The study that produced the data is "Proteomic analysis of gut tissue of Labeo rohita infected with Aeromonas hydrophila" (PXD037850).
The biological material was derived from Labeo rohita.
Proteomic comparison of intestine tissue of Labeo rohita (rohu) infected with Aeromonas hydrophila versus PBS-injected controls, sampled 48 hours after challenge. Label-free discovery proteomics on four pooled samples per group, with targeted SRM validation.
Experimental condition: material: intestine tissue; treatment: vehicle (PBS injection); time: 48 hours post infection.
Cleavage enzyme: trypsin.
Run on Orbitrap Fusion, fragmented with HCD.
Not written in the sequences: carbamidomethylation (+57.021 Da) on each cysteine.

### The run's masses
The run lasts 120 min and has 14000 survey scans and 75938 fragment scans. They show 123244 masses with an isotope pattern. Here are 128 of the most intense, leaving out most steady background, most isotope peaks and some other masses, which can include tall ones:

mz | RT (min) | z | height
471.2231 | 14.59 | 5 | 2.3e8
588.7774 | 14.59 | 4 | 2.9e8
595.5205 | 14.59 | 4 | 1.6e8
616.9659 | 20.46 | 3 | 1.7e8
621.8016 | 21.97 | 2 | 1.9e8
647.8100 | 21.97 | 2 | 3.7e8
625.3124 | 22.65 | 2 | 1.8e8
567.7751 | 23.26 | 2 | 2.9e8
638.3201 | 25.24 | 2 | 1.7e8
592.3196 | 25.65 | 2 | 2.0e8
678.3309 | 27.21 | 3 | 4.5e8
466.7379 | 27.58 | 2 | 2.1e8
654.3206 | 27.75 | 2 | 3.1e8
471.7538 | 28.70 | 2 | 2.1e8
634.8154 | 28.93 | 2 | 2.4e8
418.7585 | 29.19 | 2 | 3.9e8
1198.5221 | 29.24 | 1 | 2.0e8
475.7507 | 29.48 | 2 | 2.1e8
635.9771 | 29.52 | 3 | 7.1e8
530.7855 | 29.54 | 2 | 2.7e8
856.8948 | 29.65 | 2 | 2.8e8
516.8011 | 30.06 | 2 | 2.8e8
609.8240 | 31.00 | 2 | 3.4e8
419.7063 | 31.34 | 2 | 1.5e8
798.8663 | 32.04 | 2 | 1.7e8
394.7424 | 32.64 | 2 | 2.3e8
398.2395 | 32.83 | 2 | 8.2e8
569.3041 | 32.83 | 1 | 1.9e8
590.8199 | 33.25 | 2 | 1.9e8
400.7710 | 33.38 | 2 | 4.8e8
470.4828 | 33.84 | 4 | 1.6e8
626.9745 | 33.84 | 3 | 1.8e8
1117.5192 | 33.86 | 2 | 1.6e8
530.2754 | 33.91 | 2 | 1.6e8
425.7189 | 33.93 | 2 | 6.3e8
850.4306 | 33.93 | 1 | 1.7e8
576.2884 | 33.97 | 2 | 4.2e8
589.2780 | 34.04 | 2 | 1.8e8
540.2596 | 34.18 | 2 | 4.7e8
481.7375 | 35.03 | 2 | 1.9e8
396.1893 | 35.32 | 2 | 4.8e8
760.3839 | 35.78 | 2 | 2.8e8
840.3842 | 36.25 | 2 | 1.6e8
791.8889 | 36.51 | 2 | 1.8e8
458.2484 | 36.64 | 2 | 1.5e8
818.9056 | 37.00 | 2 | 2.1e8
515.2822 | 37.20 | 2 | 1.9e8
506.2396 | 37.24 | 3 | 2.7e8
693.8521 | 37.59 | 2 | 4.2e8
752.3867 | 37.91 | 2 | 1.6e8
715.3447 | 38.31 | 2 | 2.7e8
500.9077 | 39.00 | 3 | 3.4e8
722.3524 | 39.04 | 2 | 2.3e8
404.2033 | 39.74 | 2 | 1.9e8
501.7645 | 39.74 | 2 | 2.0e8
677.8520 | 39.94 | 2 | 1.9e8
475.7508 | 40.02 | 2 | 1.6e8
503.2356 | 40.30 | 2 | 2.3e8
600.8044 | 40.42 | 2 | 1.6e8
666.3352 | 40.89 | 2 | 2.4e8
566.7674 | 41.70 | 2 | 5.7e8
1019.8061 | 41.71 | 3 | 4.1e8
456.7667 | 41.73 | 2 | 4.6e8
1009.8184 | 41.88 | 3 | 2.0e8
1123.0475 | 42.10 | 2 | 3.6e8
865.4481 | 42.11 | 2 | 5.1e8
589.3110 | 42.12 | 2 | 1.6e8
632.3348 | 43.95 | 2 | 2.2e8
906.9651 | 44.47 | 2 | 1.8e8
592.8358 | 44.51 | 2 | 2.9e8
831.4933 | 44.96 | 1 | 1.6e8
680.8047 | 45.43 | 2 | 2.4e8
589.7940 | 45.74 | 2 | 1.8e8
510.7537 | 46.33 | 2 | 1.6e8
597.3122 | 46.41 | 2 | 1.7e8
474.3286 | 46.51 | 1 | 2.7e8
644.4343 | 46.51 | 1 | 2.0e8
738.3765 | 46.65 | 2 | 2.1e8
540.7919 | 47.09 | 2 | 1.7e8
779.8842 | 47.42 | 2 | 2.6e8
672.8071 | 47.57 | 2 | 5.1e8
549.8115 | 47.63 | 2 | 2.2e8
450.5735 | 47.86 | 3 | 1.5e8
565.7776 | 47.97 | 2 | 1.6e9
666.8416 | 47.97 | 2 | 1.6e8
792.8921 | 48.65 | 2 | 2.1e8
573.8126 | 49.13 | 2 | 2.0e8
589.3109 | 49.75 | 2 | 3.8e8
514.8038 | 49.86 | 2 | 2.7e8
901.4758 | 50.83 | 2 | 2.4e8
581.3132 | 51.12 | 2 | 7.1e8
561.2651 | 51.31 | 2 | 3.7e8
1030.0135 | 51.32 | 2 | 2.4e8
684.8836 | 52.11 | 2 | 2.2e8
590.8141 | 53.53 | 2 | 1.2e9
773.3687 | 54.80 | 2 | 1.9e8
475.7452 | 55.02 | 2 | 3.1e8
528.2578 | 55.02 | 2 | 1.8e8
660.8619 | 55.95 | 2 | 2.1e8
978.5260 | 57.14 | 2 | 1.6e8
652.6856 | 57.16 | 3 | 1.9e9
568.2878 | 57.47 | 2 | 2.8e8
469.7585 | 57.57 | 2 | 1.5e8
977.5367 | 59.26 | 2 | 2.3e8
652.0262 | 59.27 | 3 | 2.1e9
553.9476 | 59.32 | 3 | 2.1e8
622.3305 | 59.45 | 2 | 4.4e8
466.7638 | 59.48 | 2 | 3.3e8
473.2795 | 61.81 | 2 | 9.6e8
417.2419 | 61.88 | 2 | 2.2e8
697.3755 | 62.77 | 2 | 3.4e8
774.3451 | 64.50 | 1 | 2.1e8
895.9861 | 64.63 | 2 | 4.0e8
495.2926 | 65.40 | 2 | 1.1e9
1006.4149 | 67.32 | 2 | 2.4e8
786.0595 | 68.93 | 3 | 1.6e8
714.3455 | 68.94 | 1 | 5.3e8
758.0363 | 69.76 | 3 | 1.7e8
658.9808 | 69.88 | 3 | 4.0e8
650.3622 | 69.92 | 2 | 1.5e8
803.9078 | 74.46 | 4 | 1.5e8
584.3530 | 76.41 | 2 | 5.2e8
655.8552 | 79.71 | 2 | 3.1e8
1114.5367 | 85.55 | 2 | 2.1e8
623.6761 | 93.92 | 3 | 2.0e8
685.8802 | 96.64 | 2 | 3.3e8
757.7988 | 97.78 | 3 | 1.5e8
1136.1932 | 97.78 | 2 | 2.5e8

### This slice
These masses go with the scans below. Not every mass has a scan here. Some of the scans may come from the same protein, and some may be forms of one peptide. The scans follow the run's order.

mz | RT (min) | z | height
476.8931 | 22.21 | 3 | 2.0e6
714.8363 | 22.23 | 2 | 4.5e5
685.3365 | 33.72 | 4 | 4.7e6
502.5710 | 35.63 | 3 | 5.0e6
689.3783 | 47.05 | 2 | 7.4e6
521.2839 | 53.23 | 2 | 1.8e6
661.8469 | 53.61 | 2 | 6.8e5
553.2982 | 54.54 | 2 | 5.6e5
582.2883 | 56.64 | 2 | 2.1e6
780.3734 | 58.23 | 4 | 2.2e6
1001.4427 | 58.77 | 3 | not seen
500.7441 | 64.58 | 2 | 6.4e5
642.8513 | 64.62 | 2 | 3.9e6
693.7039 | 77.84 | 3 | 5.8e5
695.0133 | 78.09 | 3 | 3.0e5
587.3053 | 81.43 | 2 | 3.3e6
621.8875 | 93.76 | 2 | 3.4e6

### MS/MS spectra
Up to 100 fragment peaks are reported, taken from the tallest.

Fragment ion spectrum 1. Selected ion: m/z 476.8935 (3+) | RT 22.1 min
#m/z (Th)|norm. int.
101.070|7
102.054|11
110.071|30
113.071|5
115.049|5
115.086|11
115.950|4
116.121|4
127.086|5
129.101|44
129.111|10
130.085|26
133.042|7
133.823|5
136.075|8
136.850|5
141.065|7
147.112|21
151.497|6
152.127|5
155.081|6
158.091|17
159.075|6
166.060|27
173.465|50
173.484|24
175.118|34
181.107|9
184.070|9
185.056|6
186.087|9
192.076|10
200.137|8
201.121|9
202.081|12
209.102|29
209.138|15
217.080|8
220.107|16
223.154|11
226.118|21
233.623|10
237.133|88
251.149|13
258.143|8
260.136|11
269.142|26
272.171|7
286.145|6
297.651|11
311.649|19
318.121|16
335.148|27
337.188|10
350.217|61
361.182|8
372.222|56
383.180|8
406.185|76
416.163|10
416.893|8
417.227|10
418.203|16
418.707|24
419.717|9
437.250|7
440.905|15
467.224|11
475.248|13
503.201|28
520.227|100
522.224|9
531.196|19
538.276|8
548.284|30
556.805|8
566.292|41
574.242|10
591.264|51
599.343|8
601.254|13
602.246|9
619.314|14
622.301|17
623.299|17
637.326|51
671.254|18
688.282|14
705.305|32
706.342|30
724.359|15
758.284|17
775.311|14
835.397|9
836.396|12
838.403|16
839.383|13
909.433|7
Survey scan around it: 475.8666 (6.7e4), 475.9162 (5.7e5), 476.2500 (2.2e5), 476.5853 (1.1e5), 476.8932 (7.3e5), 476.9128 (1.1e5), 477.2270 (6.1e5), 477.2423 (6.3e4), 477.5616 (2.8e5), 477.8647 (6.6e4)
Peak annotations: y1 +R at 175.12, y2 +C at 335.15, y3 +A at 406.19, y4 +N at 520.23, y5 +A at 591.26, y6 +N at 705.31, b2 +VH at 237.13, b3 +I at 350.22, b4 +S at 437.25, b5 +E at 566.29, b6 +A at 637.33, b7 +S at 724.36, b8 +N at 838.40, b9 +A at 909.43, y1-NH3 at 158.09, y2-NH3 at 318.12, y4-NH3 at 503.20, y5-NH3 at 574.24, y6-NH3 at 688.28, y7-NH3 at 775.31, b5-H2O at 548.28, b6-H2O at 619.31, b7-H2O at 706.34, a2 at 209.14, internal-AS-H2O at 141.07, internal-AS at 159.08, internal-SN-H2O at 184.07, internal-NA at 186.09, internal-IS at 201.12, internal-SN at 202.08, internal-SE at 217.08, internal-HI-CO at 223.15, internal-HI at 251.15, internal-HISE at 467.22, imm(E) at 102.05, imm(H) at 110.07, imm(R) at 129.11, imm(C(cam)) at 133.04
Assignment: VHISEASNANACR
Confidence in the match: very high
Alternatives: none in contention
Protein: Filamin-C-like isoform X2 (ROHU_002527, A0A498NCY2)

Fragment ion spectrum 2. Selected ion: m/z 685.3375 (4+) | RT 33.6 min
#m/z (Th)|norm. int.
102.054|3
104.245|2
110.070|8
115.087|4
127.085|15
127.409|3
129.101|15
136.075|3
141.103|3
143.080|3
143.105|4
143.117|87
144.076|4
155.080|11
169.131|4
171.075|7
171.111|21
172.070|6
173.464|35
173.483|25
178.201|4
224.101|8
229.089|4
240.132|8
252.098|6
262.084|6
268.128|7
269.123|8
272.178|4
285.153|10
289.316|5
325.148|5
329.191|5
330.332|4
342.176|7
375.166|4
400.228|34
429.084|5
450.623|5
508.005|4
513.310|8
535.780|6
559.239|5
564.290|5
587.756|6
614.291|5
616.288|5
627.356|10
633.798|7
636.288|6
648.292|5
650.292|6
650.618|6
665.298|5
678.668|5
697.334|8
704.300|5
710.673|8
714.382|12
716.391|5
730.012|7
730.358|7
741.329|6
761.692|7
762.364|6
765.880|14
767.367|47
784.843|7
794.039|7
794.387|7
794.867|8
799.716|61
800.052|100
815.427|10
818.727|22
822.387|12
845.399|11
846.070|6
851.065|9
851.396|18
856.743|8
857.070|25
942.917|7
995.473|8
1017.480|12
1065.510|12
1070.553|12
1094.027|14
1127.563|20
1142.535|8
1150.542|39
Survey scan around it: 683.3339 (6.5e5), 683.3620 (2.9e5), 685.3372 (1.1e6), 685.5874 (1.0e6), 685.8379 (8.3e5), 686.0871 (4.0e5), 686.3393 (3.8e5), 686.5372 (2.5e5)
Peak annotations: y3 +GPR at 329.19, y4 +A at 400.23, y5 +I at 513.31, y6 +N at 627.36, y7 +S at 714.38, y8 +T at 815.43, y11 +PGT at 1070.55, y11++ at 535.78, y12 +G at 1127.56, y12++ at 564.29, y14++ +HE at 697.33, y21++ at 1065.51, y21+++ at 710.67, y22++ +G at 1094.03, y23++ +P(+15.99) at 1150.54, y23+++ at 767.37, y24+++ +P at 799.72, y25+++ +G at 818.73, y25++++ at 614.29, y26+++ +N at 856.74, b2 +GL at 171.11, b3 +N at 285.15, b4 +G at 342.18, b3-NH3 at 268.13, b4-NH3 at 325.15, a2 at 143.12, internal-GP-CO at 127.09, internal-P(+15.99)G-CO at 143.08, internal-NG-CO at 144.08, internal-GP at 155.08, internal-P(+15.99)G at 171.08, internal-NG at 172.07, internal-NGP at 269.12, imm(E) at 102.05, imm(H) at 110.07, y24+++ isotope at 800.05
Assignment: GLNGPP(+15.99)GP(+15.99)P(+15.99)GRPAEHEGPGTTSNIAGPR
Confidence in the match: very low
Alternatives: GLNGPP(+15.99)GPP(+15.99)GRP(+15.99)AEHEGPGTTSNIAGPR - very low
The peaks do not settle the modification site.
Protein: Collagen alpha-1(IV) chain (ROHU_029124, A0A498M7H1), if the peptide is right

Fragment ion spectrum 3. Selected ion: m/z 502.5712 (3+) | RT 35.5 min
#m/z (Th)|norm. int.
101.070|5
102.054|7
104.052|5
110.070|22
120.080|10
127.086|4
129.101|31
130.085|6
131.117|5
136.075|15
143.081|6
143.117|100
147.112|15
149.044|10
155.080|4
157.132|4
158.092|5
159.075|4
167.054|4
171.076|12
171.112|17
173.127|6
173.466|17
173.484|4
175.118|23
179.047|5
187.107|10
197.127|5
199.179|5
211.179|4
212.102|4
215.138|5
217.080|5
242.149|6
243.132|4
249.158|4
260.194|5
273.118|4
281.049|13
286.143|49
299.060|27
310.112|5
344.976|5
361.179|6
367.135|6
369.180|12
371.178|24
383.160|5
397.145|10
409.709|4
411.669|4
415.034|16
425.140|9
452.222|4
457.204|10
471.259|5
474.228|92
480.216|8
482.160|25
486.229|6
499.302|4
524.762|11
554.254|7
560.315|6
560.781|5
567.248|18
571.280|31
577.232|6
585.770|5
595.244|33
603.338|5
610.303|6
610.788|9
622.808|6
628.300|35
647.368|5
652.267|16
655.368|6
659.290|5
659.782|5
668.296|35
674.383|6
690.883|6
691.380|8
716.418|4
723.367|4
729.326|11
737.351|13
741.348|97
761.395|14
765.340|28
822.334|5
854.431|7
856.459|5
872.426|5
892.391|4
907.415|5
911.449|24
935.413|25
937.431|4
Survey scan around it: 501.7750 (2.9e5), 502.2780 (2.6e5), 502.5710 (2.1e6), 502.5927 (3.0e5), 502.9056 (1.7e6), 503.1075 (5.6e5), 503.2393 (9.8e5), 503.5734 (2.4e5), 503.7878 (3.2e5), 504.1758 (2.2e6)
Peak annotations: y1 +R at 175.12, y3 +GE at 361.18, y4 +P(+15.99) at 474.23, y5 +P at 571.28, y6 +G at 628.30, y7 +P(+15.99) at 741.35, y7++ at 371.18, y8 +L at 854.43, y9 +G at 911.45, y10++ +H at 524.76, y12++ +GD at 610.79, y13++ +D at 668.30, b2 +GL at 171.11, b6 at 595.24, b7 +G at 652.27, b8 +L at 765.34, b10 +P(+15.99)G at 935.41, y1-NH3 at 158.09, y4-NH3 at 457.20, y5-NH3 at 554.25, y13-H2O++ at 659.29, y13-NH3++ at 659.78, b6-H2O at 577.23, a2 at 143.12, a6 at 567.25, a8 at 737.35, a10 at 907.42, internal-GP-CO at 127.09, internal-P(+15.99)G-CO at 143.08, internal-GP at 155.08, internal-P(+15.99)G at 171.08, internal-GDH at 310.11, internal-GDHG at 367.14, internal-DGDH at 425.14, imm(E) at 102.05, imm(H) at 110.07
Assignment: GLDGDHGLP(+15.99)GPP(+15.99)GER
Confidence in the match: high
Alternatives: none in contention
Protein: Collagen alpha-1(IV) chain (ROHU_029124, A0A498M7H1)

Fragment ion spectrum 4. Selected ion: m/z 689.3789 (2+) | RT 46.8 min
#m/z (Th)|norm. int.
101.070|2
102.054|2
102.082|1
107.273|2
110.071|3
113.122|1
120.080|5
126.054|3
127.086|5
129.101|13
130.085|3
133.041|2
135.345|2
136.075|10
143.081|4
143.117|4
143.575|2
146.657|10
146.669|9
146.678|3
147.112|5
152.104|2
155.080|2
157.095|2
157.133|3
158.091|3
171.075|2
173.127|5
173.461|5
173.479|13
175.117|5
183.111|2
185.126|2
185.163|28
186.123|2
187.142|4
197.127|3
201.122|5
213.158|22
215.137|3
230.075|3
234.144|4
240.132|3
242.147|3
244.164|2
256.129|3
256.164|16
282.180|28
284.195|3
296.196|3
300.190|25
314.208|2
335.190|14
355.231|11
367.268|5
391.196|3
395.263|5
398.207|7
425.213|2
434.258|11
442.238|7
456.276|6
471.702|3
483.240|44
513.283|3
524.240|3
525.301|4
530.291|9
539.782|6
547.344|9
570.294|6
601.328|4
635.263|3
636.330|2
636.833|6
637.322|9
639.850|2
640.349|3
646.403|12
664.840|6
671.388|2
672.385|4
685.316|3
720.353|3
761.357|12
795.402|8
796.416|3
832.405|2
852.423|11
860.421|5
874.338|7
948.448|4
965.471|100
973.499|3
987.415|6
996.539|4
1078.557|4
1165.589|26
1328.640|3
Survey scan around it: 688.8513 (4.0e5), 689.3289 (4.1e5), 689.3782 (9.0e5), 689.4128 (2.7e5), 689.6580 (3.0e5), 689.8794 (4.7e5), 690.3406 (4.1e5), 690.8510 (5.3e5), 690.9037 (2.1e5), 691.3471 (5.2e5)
Peak annotations: y1 +R at 175.12, y4 +P(+15.99)GP at 442.24, y6 +GA at 570.29, y8 +PQ at 795.40, y8++ at 398.21, y9 +G at 852.42, y10 +P(+15.99) at 965.47, y10++ at 483.24, y11 +L at 1078.56, y11++ at 539.78, y12 +S at 1165.59, b2 +VI at 213.16, b3 +S at 300.19, y1-NH3 at 158.09, y4-NH3 at 425.21, y10-NH3 at 948.45, b3-H2O at 282.18, b4-H2O at 395.26, a2 at 185.16, internal-GP-CO at 127.09, internal-P(+15.99)G-CO at 143.08, internal-GP at 155.08, internal-P(+15.99)G at 171.08, internal-IS-CO at 173.13, internal-IS-H2O at 183.11, internal-IS at 201.12, internal-ISL-H2O at 296.20, internal-ISL at 314.21, internal-P(+15.99)GPQGA at 524.24, imm(Q) at 101.07
Assignment: VISLP(+15.99)GPQGAP(+15.99)GPR
Confidence in the match: moderate
Alternatives: none in contention
Protein: Collagen alpha-1(IV) chain (ROHU_029124, A0A498M7H1), if the peptide is right

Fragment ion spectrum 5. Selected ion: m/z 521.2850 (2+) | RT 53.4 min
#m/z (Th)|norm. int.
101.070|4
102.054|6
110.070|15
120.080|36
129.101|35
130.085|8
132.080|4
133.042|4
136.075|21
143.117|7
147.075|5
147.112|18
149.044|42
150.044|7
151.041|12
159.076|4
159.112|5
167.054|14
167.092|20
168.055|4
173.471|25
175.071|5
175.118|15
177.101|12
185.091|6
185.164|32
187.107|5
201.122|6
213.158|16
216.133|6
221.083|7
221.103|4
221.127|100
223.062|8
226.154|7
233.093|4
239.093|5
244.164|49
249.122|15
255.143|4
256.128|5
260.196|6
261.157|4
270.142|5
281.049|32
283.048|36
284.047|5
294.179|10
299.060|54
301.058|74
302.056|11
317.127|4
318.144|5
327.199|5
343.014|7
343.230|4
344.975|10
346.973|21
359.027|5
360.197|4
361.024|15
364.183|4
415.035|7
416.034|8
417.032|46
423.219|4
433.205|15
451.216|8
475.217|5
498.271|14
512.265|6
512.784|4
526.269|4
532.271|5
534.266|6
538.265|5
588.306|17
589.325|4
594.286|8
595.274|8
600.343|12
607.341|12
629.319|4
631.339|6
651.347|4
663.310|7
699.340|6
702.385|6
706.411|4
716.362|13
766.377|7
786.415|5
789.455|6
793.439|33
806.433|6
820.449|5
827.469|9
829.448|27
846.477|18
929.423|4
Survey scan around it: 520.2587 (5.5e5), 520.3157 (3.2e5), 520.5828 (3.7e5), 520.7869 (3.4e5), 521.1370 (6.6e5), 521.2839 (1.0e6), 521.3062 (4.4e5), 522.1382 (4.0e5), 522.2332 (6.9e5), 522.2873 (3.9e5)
Peak annotations: y1 +K at 147.11, y2 +P at 244.16, y3 +V at 343.23, y5 +TY at 607.34, y6 +V at 706.41, y7 +S at 793.44, b2 +TF at 249.12, y1-H2O at 129.10, y1-NH3 at 130.09, y2-H2O at 226.15, y5-H2O at 589.33, b3-H2O at 318.14, a2 at 221.13, internal-VTY at 364.18, internal-SVTY at 451.22, imm(F) at 120.08, imm(Y) at 136.08
Assignment: TFSVTYVPK
Confidence in the match: very high
Alternatives: none in contention
Protein: Filamin-C-like isoform X2 (ROHU_002527, A0A498NCY2)
Likely co-fragmented peptide: LVLQIDNAR/2 at m/z 521.31, with y1 at 175.12, b2 at 213.16, y3 at 360.20, y5 at 588.31, y6 at 716.36, y7 at 829.45

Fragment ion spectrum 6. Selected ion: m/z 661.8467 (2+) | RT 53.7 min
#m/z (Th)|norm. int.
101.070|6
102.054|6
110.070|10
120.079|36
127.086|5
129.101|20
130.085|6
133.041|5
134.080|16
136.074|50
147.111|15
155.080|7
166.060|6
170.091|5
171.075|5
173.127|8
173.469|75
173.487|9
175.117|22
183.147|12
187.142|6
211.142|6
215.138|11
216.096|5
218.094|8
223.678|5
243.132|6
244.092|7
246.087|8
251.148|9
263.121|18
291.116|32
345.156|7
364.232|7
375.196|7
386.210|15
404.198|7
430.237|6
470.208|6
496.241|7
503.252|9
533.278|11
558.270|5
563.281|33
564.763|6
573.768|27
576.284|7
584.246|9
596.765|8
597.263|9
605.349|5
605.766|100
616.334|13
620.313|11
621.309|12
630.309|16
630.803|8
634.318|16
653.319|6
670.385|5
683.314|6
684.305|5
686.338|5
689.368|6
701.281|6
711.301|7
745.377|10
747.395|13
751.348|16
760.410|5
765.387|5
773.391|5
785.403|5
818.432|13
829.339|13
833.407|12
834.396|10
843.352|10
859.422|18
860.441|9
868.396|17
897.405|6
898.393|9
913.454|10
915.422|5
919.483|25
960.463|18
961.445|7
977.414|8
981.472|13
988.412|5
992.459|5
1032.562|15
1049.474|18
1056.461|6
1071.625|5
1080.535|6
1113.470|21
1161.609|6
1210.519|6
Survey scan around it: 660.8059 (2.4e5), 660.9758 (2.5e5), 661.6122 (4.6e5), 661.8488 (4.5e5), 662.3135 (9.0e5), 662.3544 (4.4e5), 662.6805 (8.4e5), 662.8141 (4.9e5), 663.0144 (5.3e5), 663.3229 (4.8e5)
Peak annotations: y1 +R at 175.12, y4 +CIQ at 576.28, y5 +L at 689.37, b2 +TN at 216.10, b6 at 634.32, b7 +L at 747.40, y6-NH3 at 773.39, y8-H2O at 1032.56, prec-NH3++ at 653.32, imm(Q) at 101.07, imm(F) at 120.08, imm(C(cam)) at 133.04
Assignment: TNGFITLCIQR
Confidence in the match: low
Alternatives: none in contention
Protein: General transcription factor II-I repeat domain-containing protein 2 (H4Q32_024398, A0ABQ8M0N9), if the peptide is right
Likely co-fragmented peptide: KSVQQVDQLTNELQAER/3 at m/z 662.68, with y3 at 375.20, y4 at 503.25, y5 at 616.33, b6 at 670.39, y6 at 745.38, b7 at 785.40, y7 at 859.42, y8 at 960.46

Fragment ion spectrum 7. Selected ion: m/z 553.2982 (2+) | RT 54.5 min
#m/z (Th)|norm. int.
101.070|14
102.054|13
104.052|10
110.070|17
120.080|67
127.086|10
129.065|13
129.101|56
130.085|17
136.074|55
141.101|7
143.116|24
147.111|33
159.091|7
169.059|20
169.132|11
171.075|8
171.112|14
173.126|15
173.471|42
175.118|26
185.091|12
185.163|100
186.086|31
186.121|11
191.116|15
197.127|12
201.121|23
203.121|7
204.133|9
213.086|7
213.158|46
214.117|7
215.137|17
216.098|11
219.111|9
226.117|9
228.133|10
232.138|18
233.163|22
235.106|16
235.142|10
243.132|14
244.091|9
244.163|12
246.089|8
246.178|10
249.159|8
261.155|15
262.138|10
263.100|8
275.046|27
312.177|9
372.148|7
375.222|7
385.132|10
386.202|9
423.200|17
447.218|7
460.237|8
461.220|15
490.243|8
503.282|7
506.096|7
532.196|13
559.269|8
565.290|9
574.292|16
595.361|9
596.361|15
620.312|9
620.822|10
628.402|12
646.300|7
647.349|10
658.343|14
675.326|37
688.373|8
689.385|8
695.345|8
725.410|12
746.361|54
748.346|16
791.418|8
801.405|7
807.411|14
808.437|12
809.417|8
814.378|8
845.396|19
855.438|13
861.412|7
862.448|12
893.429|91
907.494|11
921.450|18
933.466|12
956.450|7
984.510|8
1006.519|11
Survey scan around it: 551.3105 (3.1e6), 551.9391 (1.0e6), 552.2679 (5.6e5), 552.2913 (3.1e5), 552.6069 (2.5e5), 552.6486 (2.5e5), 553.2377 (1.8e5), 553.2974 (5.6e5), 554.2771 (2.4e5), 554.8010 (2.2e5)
Peak annotations: y1 +K at 147.11, y2 +D at 262.14, y3 +I at 375.22, y4 +D at 490.24, y6 +GQ at 675.33, y7 +A at 746.36, y8 +F at 893.43, y8++ at 447.22, y9 +L at 1006.52, b2 +VL at 213.16, y1-H2O at 129.10, y1-NH3 at 130.09, a2 at 185.16, internal-AGQD at 372.15, imm(Q) at 101.07, imm(F) at 120.08
Assignment: VLFAGQDIDK
Confidence in the match: very high
Alternatives: none in contention
Protein: Filamin-C-like isoform X2 (ROHU_002527, A0A498NCY2)

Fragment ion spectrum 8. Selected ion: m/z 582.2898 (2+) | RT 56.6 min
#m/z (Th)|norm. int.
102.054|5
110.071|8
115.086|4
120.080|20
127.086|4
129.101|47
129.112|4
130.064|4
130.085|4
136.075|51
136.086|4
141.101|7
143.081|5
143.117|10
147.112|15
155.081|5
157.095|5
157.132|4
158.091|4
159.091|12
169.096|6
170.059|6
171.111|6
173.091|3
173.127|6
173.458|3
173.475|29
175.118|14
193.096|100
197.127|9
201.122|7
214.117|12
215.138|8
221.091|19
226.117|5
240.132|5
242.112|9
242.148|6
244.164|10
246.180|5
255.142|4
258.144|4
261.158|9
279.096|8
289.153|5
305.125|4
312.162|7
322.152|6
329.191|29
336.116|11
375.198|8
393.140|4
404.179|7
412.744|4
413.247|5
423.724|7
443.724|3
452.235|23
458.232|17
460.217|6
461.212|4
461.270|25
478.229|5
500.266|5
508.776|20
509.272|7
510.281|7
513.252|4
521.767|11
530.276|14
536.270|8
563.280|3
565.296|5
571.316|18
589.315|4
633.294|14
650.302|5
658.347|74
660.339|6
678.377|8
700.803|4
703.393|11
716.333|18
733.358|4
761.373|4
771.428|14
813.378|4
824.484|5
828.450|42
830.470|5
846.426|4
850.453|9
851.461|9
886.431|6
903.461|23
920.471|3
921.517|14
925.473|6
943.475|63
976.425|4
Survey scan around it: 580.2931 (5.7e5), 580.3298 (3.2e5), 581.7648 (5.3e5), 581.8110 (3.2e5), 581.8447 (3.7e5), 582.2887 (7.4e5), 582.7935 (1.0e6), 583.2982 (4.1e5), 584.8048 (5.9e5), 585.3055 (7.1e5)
Peak annotations: y1 +R at 175.12, y3 +GP at 329.19, y4 +E at 458.23, y5 +L at 571.32, y6 +S at 658.35, y7 +L at 771.43, y8 +G at 828.45, y9 +D at 943.48, b2 +GY at 221.09, b3 +D at 336.12, b4 +G at 393.14, y1-NH3 at 158.09, y2-NH3 at 255.14, y3-NH3 at 312.16, y9-H2O at 925.47, a2 at 193.10, internal-GP-CO at 127.09, internal-GL-CO at 143.12, internal-GP at 155.08, internal-GL at 171.11, internal-LS-CO at 173.13, internal-LS at 201.12, internal-GLS-H2O at 240.13, internal-GLS at 258.14, internal-YD at 279.10, imm(E) at 102.05, imm(R) at 129.11, imm(Y) at 136.08
Assignment: GYDGLSLEGPR
Confidence in the match: very high
Alternatives: none in contention
Protein: Collagen alpha-1(IV) chain (ROHU_029124, A0A498M7H1)

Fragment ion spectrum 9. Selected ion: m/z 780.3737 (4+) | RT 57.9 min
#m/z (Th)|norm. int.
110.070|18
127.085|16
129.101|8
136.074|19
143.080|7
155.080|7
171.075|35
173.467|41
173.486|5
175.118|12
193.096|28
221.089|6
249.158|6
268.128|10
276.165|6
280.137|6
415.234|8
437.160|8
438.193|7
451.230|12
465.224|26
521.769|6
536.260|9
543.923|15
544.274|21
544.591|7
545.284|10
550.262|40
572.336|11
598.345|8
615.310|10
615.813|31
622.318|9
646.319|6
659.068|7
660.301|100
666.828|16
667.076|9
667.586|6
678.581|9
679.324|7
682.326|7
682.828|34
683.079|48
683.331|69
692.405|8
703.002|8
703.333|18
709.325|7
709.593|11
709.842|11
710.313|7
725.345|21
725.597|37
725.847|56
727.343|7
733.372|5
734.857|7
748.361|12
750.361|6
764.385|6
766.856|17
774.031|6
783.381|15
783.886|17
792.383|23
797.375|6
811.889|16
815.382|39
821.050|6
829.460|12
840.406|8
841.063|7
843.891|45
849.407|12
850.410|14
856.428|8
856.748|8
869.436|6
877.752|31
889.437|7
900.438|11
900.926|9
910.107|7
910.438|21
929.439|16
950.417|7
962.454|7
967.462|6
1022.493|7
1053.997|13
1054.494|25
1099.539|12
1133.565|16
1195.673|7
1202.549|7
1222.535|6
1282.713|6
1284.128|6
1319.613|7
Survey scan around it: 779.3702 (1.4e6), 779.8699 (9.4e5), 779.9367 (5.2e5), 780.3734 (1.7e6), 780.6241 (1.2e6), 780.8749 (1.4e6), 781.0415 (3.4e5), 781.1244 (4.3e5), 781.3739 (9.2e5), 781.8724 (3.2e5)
Peak annotations: y1 +R at 175.12, y2 +T at 276.17, y6 at 692.41, y7 +H at 829.46, y7++ at 415.23, y14++ at 766.86, y15++ +P at 815.38, y15+++ at 543.92, y16++ +G at 843.89, y17++ +I at 900.44, y18+++ +H at 646.32, y20++ +P(+15.99)G at 1054.00, y20+++ at 703.00, y26+++ at 877.75, y27+++ +P at 910.11, y29++++ +P(+15.99)G at 725.35, b2 +GY at 221.09, b14 at 1319.61, b14++ at 660.30, b18++ at 850.41, a2 at 193.10, internal-P(+15.99)GP at 268.13, internal-P(+15.99)GPP(+15.99)G at 438.19, imm(H) at 110.07, imm(Y) at 136.07, y20+++ isotope at 703.33, y29++++ isotope at 725.60, y29++++ 2nd isotope at 725.85, y27+++ isotope at 910.44, y20++ isotope at 1054.49
Assignment: GYP(+15.99)GPP(+15.99)GPSGIP(+15.99)GHIGPP(+15.99)GP(+15.99)SSMDHGFLVTR
Confidence in the match: very low
Alternatives: GYP(+15.99)GP(+15.99)PGPSGIP(+15.99)GHIGPP(+15.99)GPSSM(+15.99)DHGFLVTR - very low
The peaks do not settle the modification site.
Protein: Collagen alpha-1(IV) chain (ROHU_029124, A0A498M7H1), if the peptide is right

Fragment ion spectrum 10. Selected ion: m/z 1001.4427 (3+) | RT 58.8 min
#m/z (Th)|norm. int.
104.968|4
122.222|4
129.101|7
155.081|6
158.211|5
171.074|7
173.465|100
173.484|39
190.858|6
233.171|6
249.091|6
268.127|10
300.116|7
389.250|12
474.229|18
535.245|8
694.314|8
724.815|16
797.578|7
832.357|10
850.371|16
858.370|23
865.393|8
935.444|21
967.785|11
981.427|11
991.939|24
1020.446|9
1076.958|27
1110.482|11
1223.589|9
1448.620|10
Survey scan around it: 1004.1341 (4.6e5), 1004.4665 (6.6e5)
Peak annotations: y4 at 474.23, y6 +GY at 694.31, y9 +GET at 981.43, y10 +E at 1110.48, y14 at 1448.62, y14++ at 724.82, y17++ +P(+15.99)PG at 858.37, y20++ +P(+15.99)PG at 991.94, y22++ +P(+15.99)G at 1076.96, b2 +GP at 155.08, b3 +P(+15.99) at 268.13, b9 at 850.37, b11 +P(+15.99)G at 1020.45, b9-H2O at 832.36, internal-P(+15.99)G at 171.07, internal-P(+15.99)GE at 300.12, internal-P(+15.99)PGP(+15.99)PG at 535.25
Assignment: GPP(+15.99)GFGTGYP(+15.99)GP(+15.99)PGP(+15.99)PGP(+15.99)PGAEGETGYP(+15.99)GER
Confidence in the match: very low
Alternatives: GP(+15.99)PGFGTGYP(+15.99)GPP(+15.99)GP(+15.99)PGP(+15.99)PGAEGETGYP(+15.99)GER - very low; GP(+15.99)PGFGTGYP(+15.99)GP(+15.99)PGPP(+15.99)GP(+15.99)PGAEGETGYP(+15.99)GER - very low; GP(+15.99)PGFGTGYP(+15.99)GP(+15.99)PGP(+15.99)PGPP(+15.99)GAEGETGYP(+15.99)GER - very low
The peaks do not settle the modification site.
Protein: Collagen alpha-1(IV) chain (ROHU_029124, A0A498M7H1), if the peptide is right

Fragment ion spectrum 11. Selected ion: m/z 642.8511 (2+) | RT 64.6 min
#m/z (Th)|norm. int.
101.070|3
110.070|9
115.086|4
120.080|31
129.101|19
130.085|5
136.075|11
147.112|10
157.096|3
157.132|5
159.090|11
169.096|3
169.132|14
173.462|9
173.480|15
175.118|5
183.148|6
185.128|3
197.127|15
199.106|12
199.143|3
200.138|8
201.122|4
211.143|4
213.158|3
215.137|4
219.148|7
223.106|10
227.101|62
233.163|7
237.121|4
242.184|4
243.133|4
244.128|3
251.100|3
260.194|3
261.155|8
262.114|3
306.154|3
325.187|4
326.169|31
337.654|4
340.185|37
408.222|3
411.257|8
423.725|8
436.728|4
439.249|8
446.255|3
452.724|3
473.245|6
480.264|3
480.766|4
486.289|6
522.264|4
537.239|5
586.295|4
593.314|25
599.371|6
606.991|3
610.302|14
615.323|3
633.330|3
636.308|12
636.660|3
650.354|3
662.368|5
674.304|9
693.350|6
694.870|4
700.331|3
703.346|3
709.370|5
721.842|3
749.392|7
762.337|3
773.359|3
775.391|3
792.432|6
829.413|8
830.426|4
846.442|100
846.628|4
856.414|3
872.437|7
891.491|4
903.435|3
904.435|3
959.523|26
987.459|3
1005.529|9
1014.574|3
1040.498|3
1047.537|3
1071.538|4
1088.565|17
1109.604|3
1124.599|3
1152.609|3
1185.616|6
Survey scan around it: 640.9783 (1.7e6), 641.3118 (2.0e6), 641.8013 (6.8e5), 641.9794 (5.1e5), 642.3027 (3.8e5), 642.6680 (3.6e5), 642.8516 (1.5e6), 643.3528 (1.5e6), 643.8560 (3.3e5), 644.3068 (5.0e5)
Peak annotations: y1 +K at 147.11, y2 +N at 261.16, y3 +F at 408.22, y4 +N at 522.26, y5 +N at 636.31, y6 +I at 749.39, y7 +P at 846.44, y7++ at 423.73, y8 +L at 959.52, y8++ at 480.26, y9 +E at 1088.57, y10 +P at 1185.62, y10++ at 593.31, b2 +VP at 197.13, b3 +E at 326.17, b4 +L at 439.25, y1-H2O at 129.10, y1-NH3 at 130.09, y2-NH3 at 244.13, y7-NH3 at 829.41, y9-NH3 at 1071.54, a2 at 169.13, a4 at 411.26, internal-LP-CO at 183.15, internal-PE-CO at 199.11, internal-LP at 211.14, internal-EL-CO at 215.14, internal-PE at 227.10, internal-EL at 243.13, internal-PIN at 325.19, internal-PEL at 340.19, internal-PINNF at 586.30, imm(F) at 120.08
Assignment: VPELPINNFNK
Confidence in the match: very high
Alternatives: none in contention
Protein: Filamin-C-like isoform X2 (ROHU_002527, A0A498NCY2)

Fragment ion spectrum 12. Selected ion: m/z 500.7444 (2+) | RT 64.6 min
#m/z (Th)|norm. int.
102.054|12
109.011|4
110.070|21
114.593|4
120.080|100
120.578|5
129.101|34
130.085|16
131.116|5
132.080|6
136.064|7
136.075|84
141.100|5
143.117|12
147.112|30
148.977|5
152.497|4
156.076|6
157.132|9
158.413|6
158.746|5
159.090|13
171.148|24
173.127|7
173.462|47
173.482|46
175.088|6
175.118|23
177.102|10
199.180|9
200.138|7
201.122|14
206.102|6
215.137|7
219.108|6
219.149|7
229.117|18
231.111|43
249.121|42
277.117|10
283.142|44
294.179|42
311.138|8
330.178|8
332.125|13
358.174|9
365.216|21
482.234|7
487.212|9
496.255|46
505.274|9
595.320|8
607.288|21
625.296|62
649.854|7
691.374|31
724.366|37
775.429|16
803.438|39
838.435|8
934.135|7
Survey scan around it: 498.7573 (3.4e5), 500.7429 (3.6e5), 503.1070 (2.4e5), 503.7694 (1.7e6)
Peak annotations: y1 +K at 147.11, y2 +F at 294.18, y3 +A at 365.22, y4 +M at 496.26, y5 +E at 625.30, y6 +V at 724.37, b2 +EF at 277.12, y1-H2O at 129.10, y1-NH3 at 130.09, y5-H2O at 607.29, b3-H2O at 358.17, b4-H2O at 487.21, a1 at 102.05, a2 at 249.12, internal-EMA at 332.13, imm(F) at 120.08
Assignment: EFVEMAFK
Confidence in the match: very high
Alternatives: none in contention
Protein: GDP-mannose 4,6-dehydratase (H4Q32_014790, A0ABQ8LMW4)

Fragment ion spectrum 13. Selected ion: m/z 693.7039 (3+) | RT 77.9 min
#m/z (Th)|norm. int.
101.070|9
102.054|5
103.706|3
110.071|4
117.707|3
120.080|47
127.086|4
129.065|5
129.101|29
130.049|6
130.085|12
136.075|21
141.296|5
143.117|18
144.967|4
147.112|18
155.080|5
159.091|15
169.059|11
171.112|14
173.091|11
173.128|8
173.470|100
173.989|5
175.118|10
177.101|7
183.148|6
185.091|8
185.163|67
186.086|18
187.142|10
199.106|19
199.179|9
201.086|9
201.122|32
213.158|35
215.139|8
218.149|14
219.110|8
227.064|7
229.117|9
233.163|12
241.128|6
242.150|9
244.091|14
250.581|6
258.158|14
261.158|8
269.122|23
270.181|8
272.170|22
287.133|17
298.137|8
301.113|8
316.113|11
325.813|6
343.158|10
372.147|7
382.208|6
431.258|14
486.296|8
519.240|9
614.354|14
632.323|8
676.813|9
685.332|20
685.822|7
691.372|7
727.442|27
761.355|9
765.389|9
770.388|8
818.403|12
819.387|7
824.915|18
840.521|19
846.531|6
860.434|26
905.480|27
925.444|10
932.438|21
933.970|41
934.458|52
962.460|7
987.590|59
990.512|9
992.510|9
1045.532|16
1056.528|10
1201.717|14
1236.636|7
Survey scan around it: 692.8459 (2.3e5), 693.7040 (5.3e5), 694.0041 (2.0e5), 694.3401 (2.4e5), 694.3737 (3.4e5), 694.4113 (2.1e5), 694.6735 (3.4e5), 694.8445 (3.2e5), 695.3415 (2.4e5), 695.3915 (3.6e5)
Against scan 7, this peptide measures about 973.51 Da heavier. Recurring here: scan 7's b2 and y1. Moved by the same mass, divided by the ion's charge: that scan's y8++ to 933.97 (y17++ here).
Peak annotations: y1 +K at 147.11, y2 +A at 218.15, y8 at 905.48, y9 +S at 992.51, y16++ at 860.43, y17++ +F at 933.97, y18++ +L at 990.51, b2 +VL at 213.16, b4 +FA at 431.26, b15++ at 824.92, y1-H2O at 129.10, y1-NH3 at 130.09, y2-NH3 at 201.12, y17-NH3++ at 925.44, a2 at 185.16, internal-GQD at 301.11, internal-AGQD at 372.15, imm(Q) at 101.07, imm(F) at 120.08
Assignment: VLFAGQDIDKSPFMVNVAK
Confidence in the match: very high
Alternatives: none in contention
Protein: Filamin-C-like isoform X2 (ROHU_002527, A0A498NCY2)

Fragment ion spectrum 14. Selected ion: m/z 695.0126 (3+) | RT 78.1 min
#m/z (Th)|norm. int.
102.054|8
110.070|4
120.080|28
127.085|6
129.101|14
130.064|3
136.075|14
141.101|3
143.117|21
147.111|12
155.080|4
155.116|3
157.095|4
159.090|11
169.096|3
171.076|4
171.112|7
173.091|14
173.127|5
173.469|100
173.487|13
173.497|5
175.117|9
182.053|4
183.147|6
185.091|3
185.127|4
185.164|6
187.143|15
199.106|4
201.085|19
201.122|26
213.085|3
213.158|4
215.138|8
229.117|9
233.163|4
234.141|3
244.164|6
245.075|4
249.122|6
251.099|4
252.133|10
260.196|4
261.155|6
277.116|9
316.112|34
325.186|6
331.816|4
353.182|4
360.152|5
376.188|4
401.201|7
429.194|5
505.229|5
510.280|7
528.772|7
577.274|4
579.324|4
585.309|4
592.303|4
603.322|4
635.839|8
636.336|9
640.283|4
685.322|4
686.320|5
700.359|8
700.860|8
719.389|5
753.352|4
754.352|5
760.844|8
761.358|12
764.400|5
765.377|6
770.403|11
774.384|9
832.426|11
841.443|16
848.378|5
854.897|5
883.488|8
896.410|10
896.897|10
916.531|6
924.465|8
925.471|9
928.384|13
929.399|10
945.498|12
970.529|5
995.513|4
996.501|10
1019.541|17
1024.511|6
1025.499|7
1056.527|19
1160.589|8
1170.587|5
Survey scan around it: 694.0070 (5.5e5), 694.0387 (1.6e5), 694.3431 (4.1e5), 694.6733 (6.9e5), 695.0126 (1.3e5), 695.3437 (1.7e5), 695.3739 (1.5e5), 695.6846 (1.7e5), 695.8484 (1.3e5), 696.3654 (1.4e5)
Peak annotations: -
Assignment: unidentified

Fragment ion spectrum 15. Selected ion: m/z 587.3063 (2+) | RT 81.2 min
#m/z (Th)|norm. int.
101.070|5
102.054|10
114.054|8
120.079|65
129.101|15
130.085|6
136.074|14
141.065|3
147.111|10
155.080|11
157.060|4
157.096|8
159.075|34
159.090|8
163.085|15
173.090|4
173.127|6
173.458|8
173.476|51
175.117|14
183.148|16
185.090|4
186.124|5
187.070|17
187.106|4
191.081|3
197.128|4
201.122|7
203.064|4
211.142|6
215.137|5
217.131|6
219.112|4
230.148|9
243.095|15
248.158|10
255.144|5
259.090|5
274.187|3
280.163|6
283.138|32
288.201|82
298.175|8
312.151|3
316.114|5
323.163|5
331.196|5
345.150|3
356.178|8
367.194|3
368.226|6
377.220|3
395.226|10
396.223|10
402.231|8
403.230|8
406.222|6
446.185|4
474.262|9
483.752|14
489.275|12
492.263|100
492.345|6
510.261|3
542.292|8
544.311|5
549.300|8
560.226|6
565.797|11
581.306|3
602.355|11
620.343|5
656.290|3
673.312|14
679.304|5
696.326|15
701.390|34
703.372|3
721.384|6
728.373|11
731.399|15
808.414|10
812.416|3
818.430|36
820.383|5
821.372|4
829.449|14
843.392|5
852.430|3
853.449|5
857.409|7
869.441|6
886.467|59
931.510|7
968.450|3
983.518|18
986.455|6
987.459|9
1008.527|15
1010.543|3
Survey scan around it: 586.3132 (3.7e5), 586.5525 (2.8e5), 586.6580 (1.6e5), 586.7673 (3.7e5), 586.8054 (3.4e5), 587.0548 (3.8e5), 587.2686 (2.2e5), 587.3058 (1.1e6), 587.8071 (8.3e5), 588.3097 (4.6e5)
Peak annotations: y1 +R at 175.12, y2 +V at 274.19, y4 +TN at 489.28, y5 +L at 602.36, y6 +E at 731.40, y7 +S at 818.43, y8 +L at 931.51, b1 +(+42.01)-A at 114.05, b2 +E at 243.10, b3 +L at 356.18, imm(E) at 102.05
Assignment: (+42.01)-AELSELTNVR
Confidence in the match: high
Alternatives: none in contention
Protein: Transmembrane protein 128 (ROHU_006824, A0A498MS72)

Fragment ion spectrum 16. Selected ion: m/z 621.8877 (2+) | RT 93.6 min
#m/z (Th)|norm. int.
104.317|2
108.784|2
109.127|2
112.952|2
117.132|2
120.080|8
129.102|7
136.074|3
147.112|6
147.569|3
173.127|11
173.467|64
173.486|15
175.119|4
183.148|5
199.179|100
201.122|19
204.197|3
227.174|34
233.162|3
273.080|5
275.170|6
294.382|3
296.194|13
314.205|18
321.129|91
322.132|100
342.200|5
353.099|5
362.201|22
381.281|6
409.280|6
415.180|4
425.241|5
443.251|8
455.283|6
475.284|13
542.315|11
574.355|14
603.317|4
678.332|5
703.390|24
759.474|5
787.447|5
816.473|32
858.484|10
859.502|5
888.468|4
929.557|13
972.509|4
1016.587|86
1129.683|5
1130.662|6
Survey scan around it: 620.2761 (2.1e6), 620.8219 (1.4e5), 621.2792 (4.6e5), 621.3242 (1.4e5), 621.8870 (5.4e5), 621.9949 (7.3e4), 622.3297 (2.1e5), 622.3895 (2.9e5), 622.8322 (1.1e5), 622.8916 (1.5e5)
Peak annotations: y1 +K at 147.11, y2 +Q at 275.17, y3 +S at 362.20, y4 +L at 475.28, y5 +V at 574.36, y6 +E at 703.39, y7 +L at 816.47, y8 +L at 929.56, y9 +S at 1016.59, y10 +I at 1129.68, b2 +LI at 227.17, b3 +S at 314.21, y1-H2O at 129.10, b3-H2O at 296.19, b4-H2O at 409.28, a2 at 199.18, internal-IS-CO at 173.13, internal-IS at 201.12, internal-LEV at 342.20, internal-LLEV at 455.28
Assignment: LISLLEVLSQK
Confidence in the match: very high
Alternatives: none in contention
Protein: Filamin-C-like isoform X2 (ROHU_002527, A0A498NCY2)

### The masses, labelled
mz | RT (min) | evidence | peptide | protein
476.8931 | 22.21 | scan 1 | VHISEASNANACR | Filamin-C-like isoform X2 (A0A498NCY2)
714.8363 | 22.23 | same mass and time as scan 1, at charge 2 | VHISEASNANACR | Filamin-C-like isoform X2 (A0A498NCY2)
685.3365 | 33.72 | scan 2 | GLNGPP(+15.99)GP(+15.99)P(+15.99)GRPAEHEGPGTTSNIAGPR (only a guess) | Collagen alpha-1(IV) chain (A0A498M7H1), if the peptide is right
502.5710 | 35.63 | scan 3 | GLDGDHGLP(+15.99)GPP(+15.99)GER | Collagen alpha-1(IV) chain (A0A498M7H1)
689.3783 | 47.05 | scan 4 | VISLP(+15.99)GPQGAP(+15.99)GPR (uncertain) | Collagen alpha-1(IV) chain (A0A498M7H1), if the peptide is right
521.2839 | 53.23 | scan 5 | TFSVTYVPK | Filamin-C-like isoform X2 (A0A498NCY2)
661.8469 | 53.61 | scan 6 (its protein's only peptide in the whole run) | TNGFITLCIQR (only a guess) | General transcription factor II-I repeat domain-containing protein 2 (A0ABQ8M0N9), if the peptide is right (rests on one peptide)
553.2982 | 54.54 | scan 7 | VLFAGQDIDK | Filamin-C-like isoform X2 (A0A498NCY2)
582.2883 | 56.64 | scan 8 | GYDGLSLEGPR | Collagen alpha-1(IV) chain (A0A498M7H1)
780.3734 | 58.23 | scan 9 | GYP(+15.99)GPP(+15.99)GPSGIP(+15.99)GHIGPP(+15.99)GP(+15.99)SSMDHGFLVTR (only a guess) | Collagen alpha-1(IV) chain (A0A498M7H1), if the peptide is right
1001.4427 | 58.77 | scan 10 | GPP(+15.99)GFGTGYP(+15.99)GP(+15.99)PGP(+15.99)PGP(+15.99)PGAEGETGYP(+15.99)GER (only a guess) | Collagen alpha-1(IV) chain (A0A498M7H1), if the peptide is right
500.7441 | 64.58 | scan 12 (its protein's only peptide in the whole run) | EFVEMAFK | GDP-mannose 4,6-dehydratase (A0ABQ8LMW4) (rests on one peptide)
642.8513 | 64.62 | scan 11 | VPELPINNFNK | Filamin-C-like isoform X2 (A0A498NCY2)
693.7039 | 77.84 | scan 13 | VLFAGQDIDKSPFMVNVAK | Filamin-C-like isoform X2 (A0A498NCY2)
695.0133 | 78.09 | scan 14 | unassigned | -
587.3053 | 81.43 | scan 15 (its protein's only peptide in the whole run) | (+42.01)-AELSELTNVR | Transmembrane protein 128 (A0A498MS72) (rests on one peptide)
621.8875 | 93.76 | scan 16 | LISLLEVLSQK | Filamin-C-like isoform X2 (A0A498NCY2)

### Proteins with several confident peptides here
- Scans 1, 5, 7, 11, 13 and 16: 6 peptides of Filamin-C-like isoform X2 (ROHU_002527, A0A498NCY2). These scans cover residues 77-87, 180-190, 342-350, 359-377 and 473-485 of its 2689 residues.
- Scans 3 and 8: 2 peptides of Collagen alpha-1(IV) chain (ROHU_029124, A0A498M7H1). These scans cover residues 348-358 and 525-539 of its 1683 residues. Scans 2, 4, 9 and 10 may belong here too.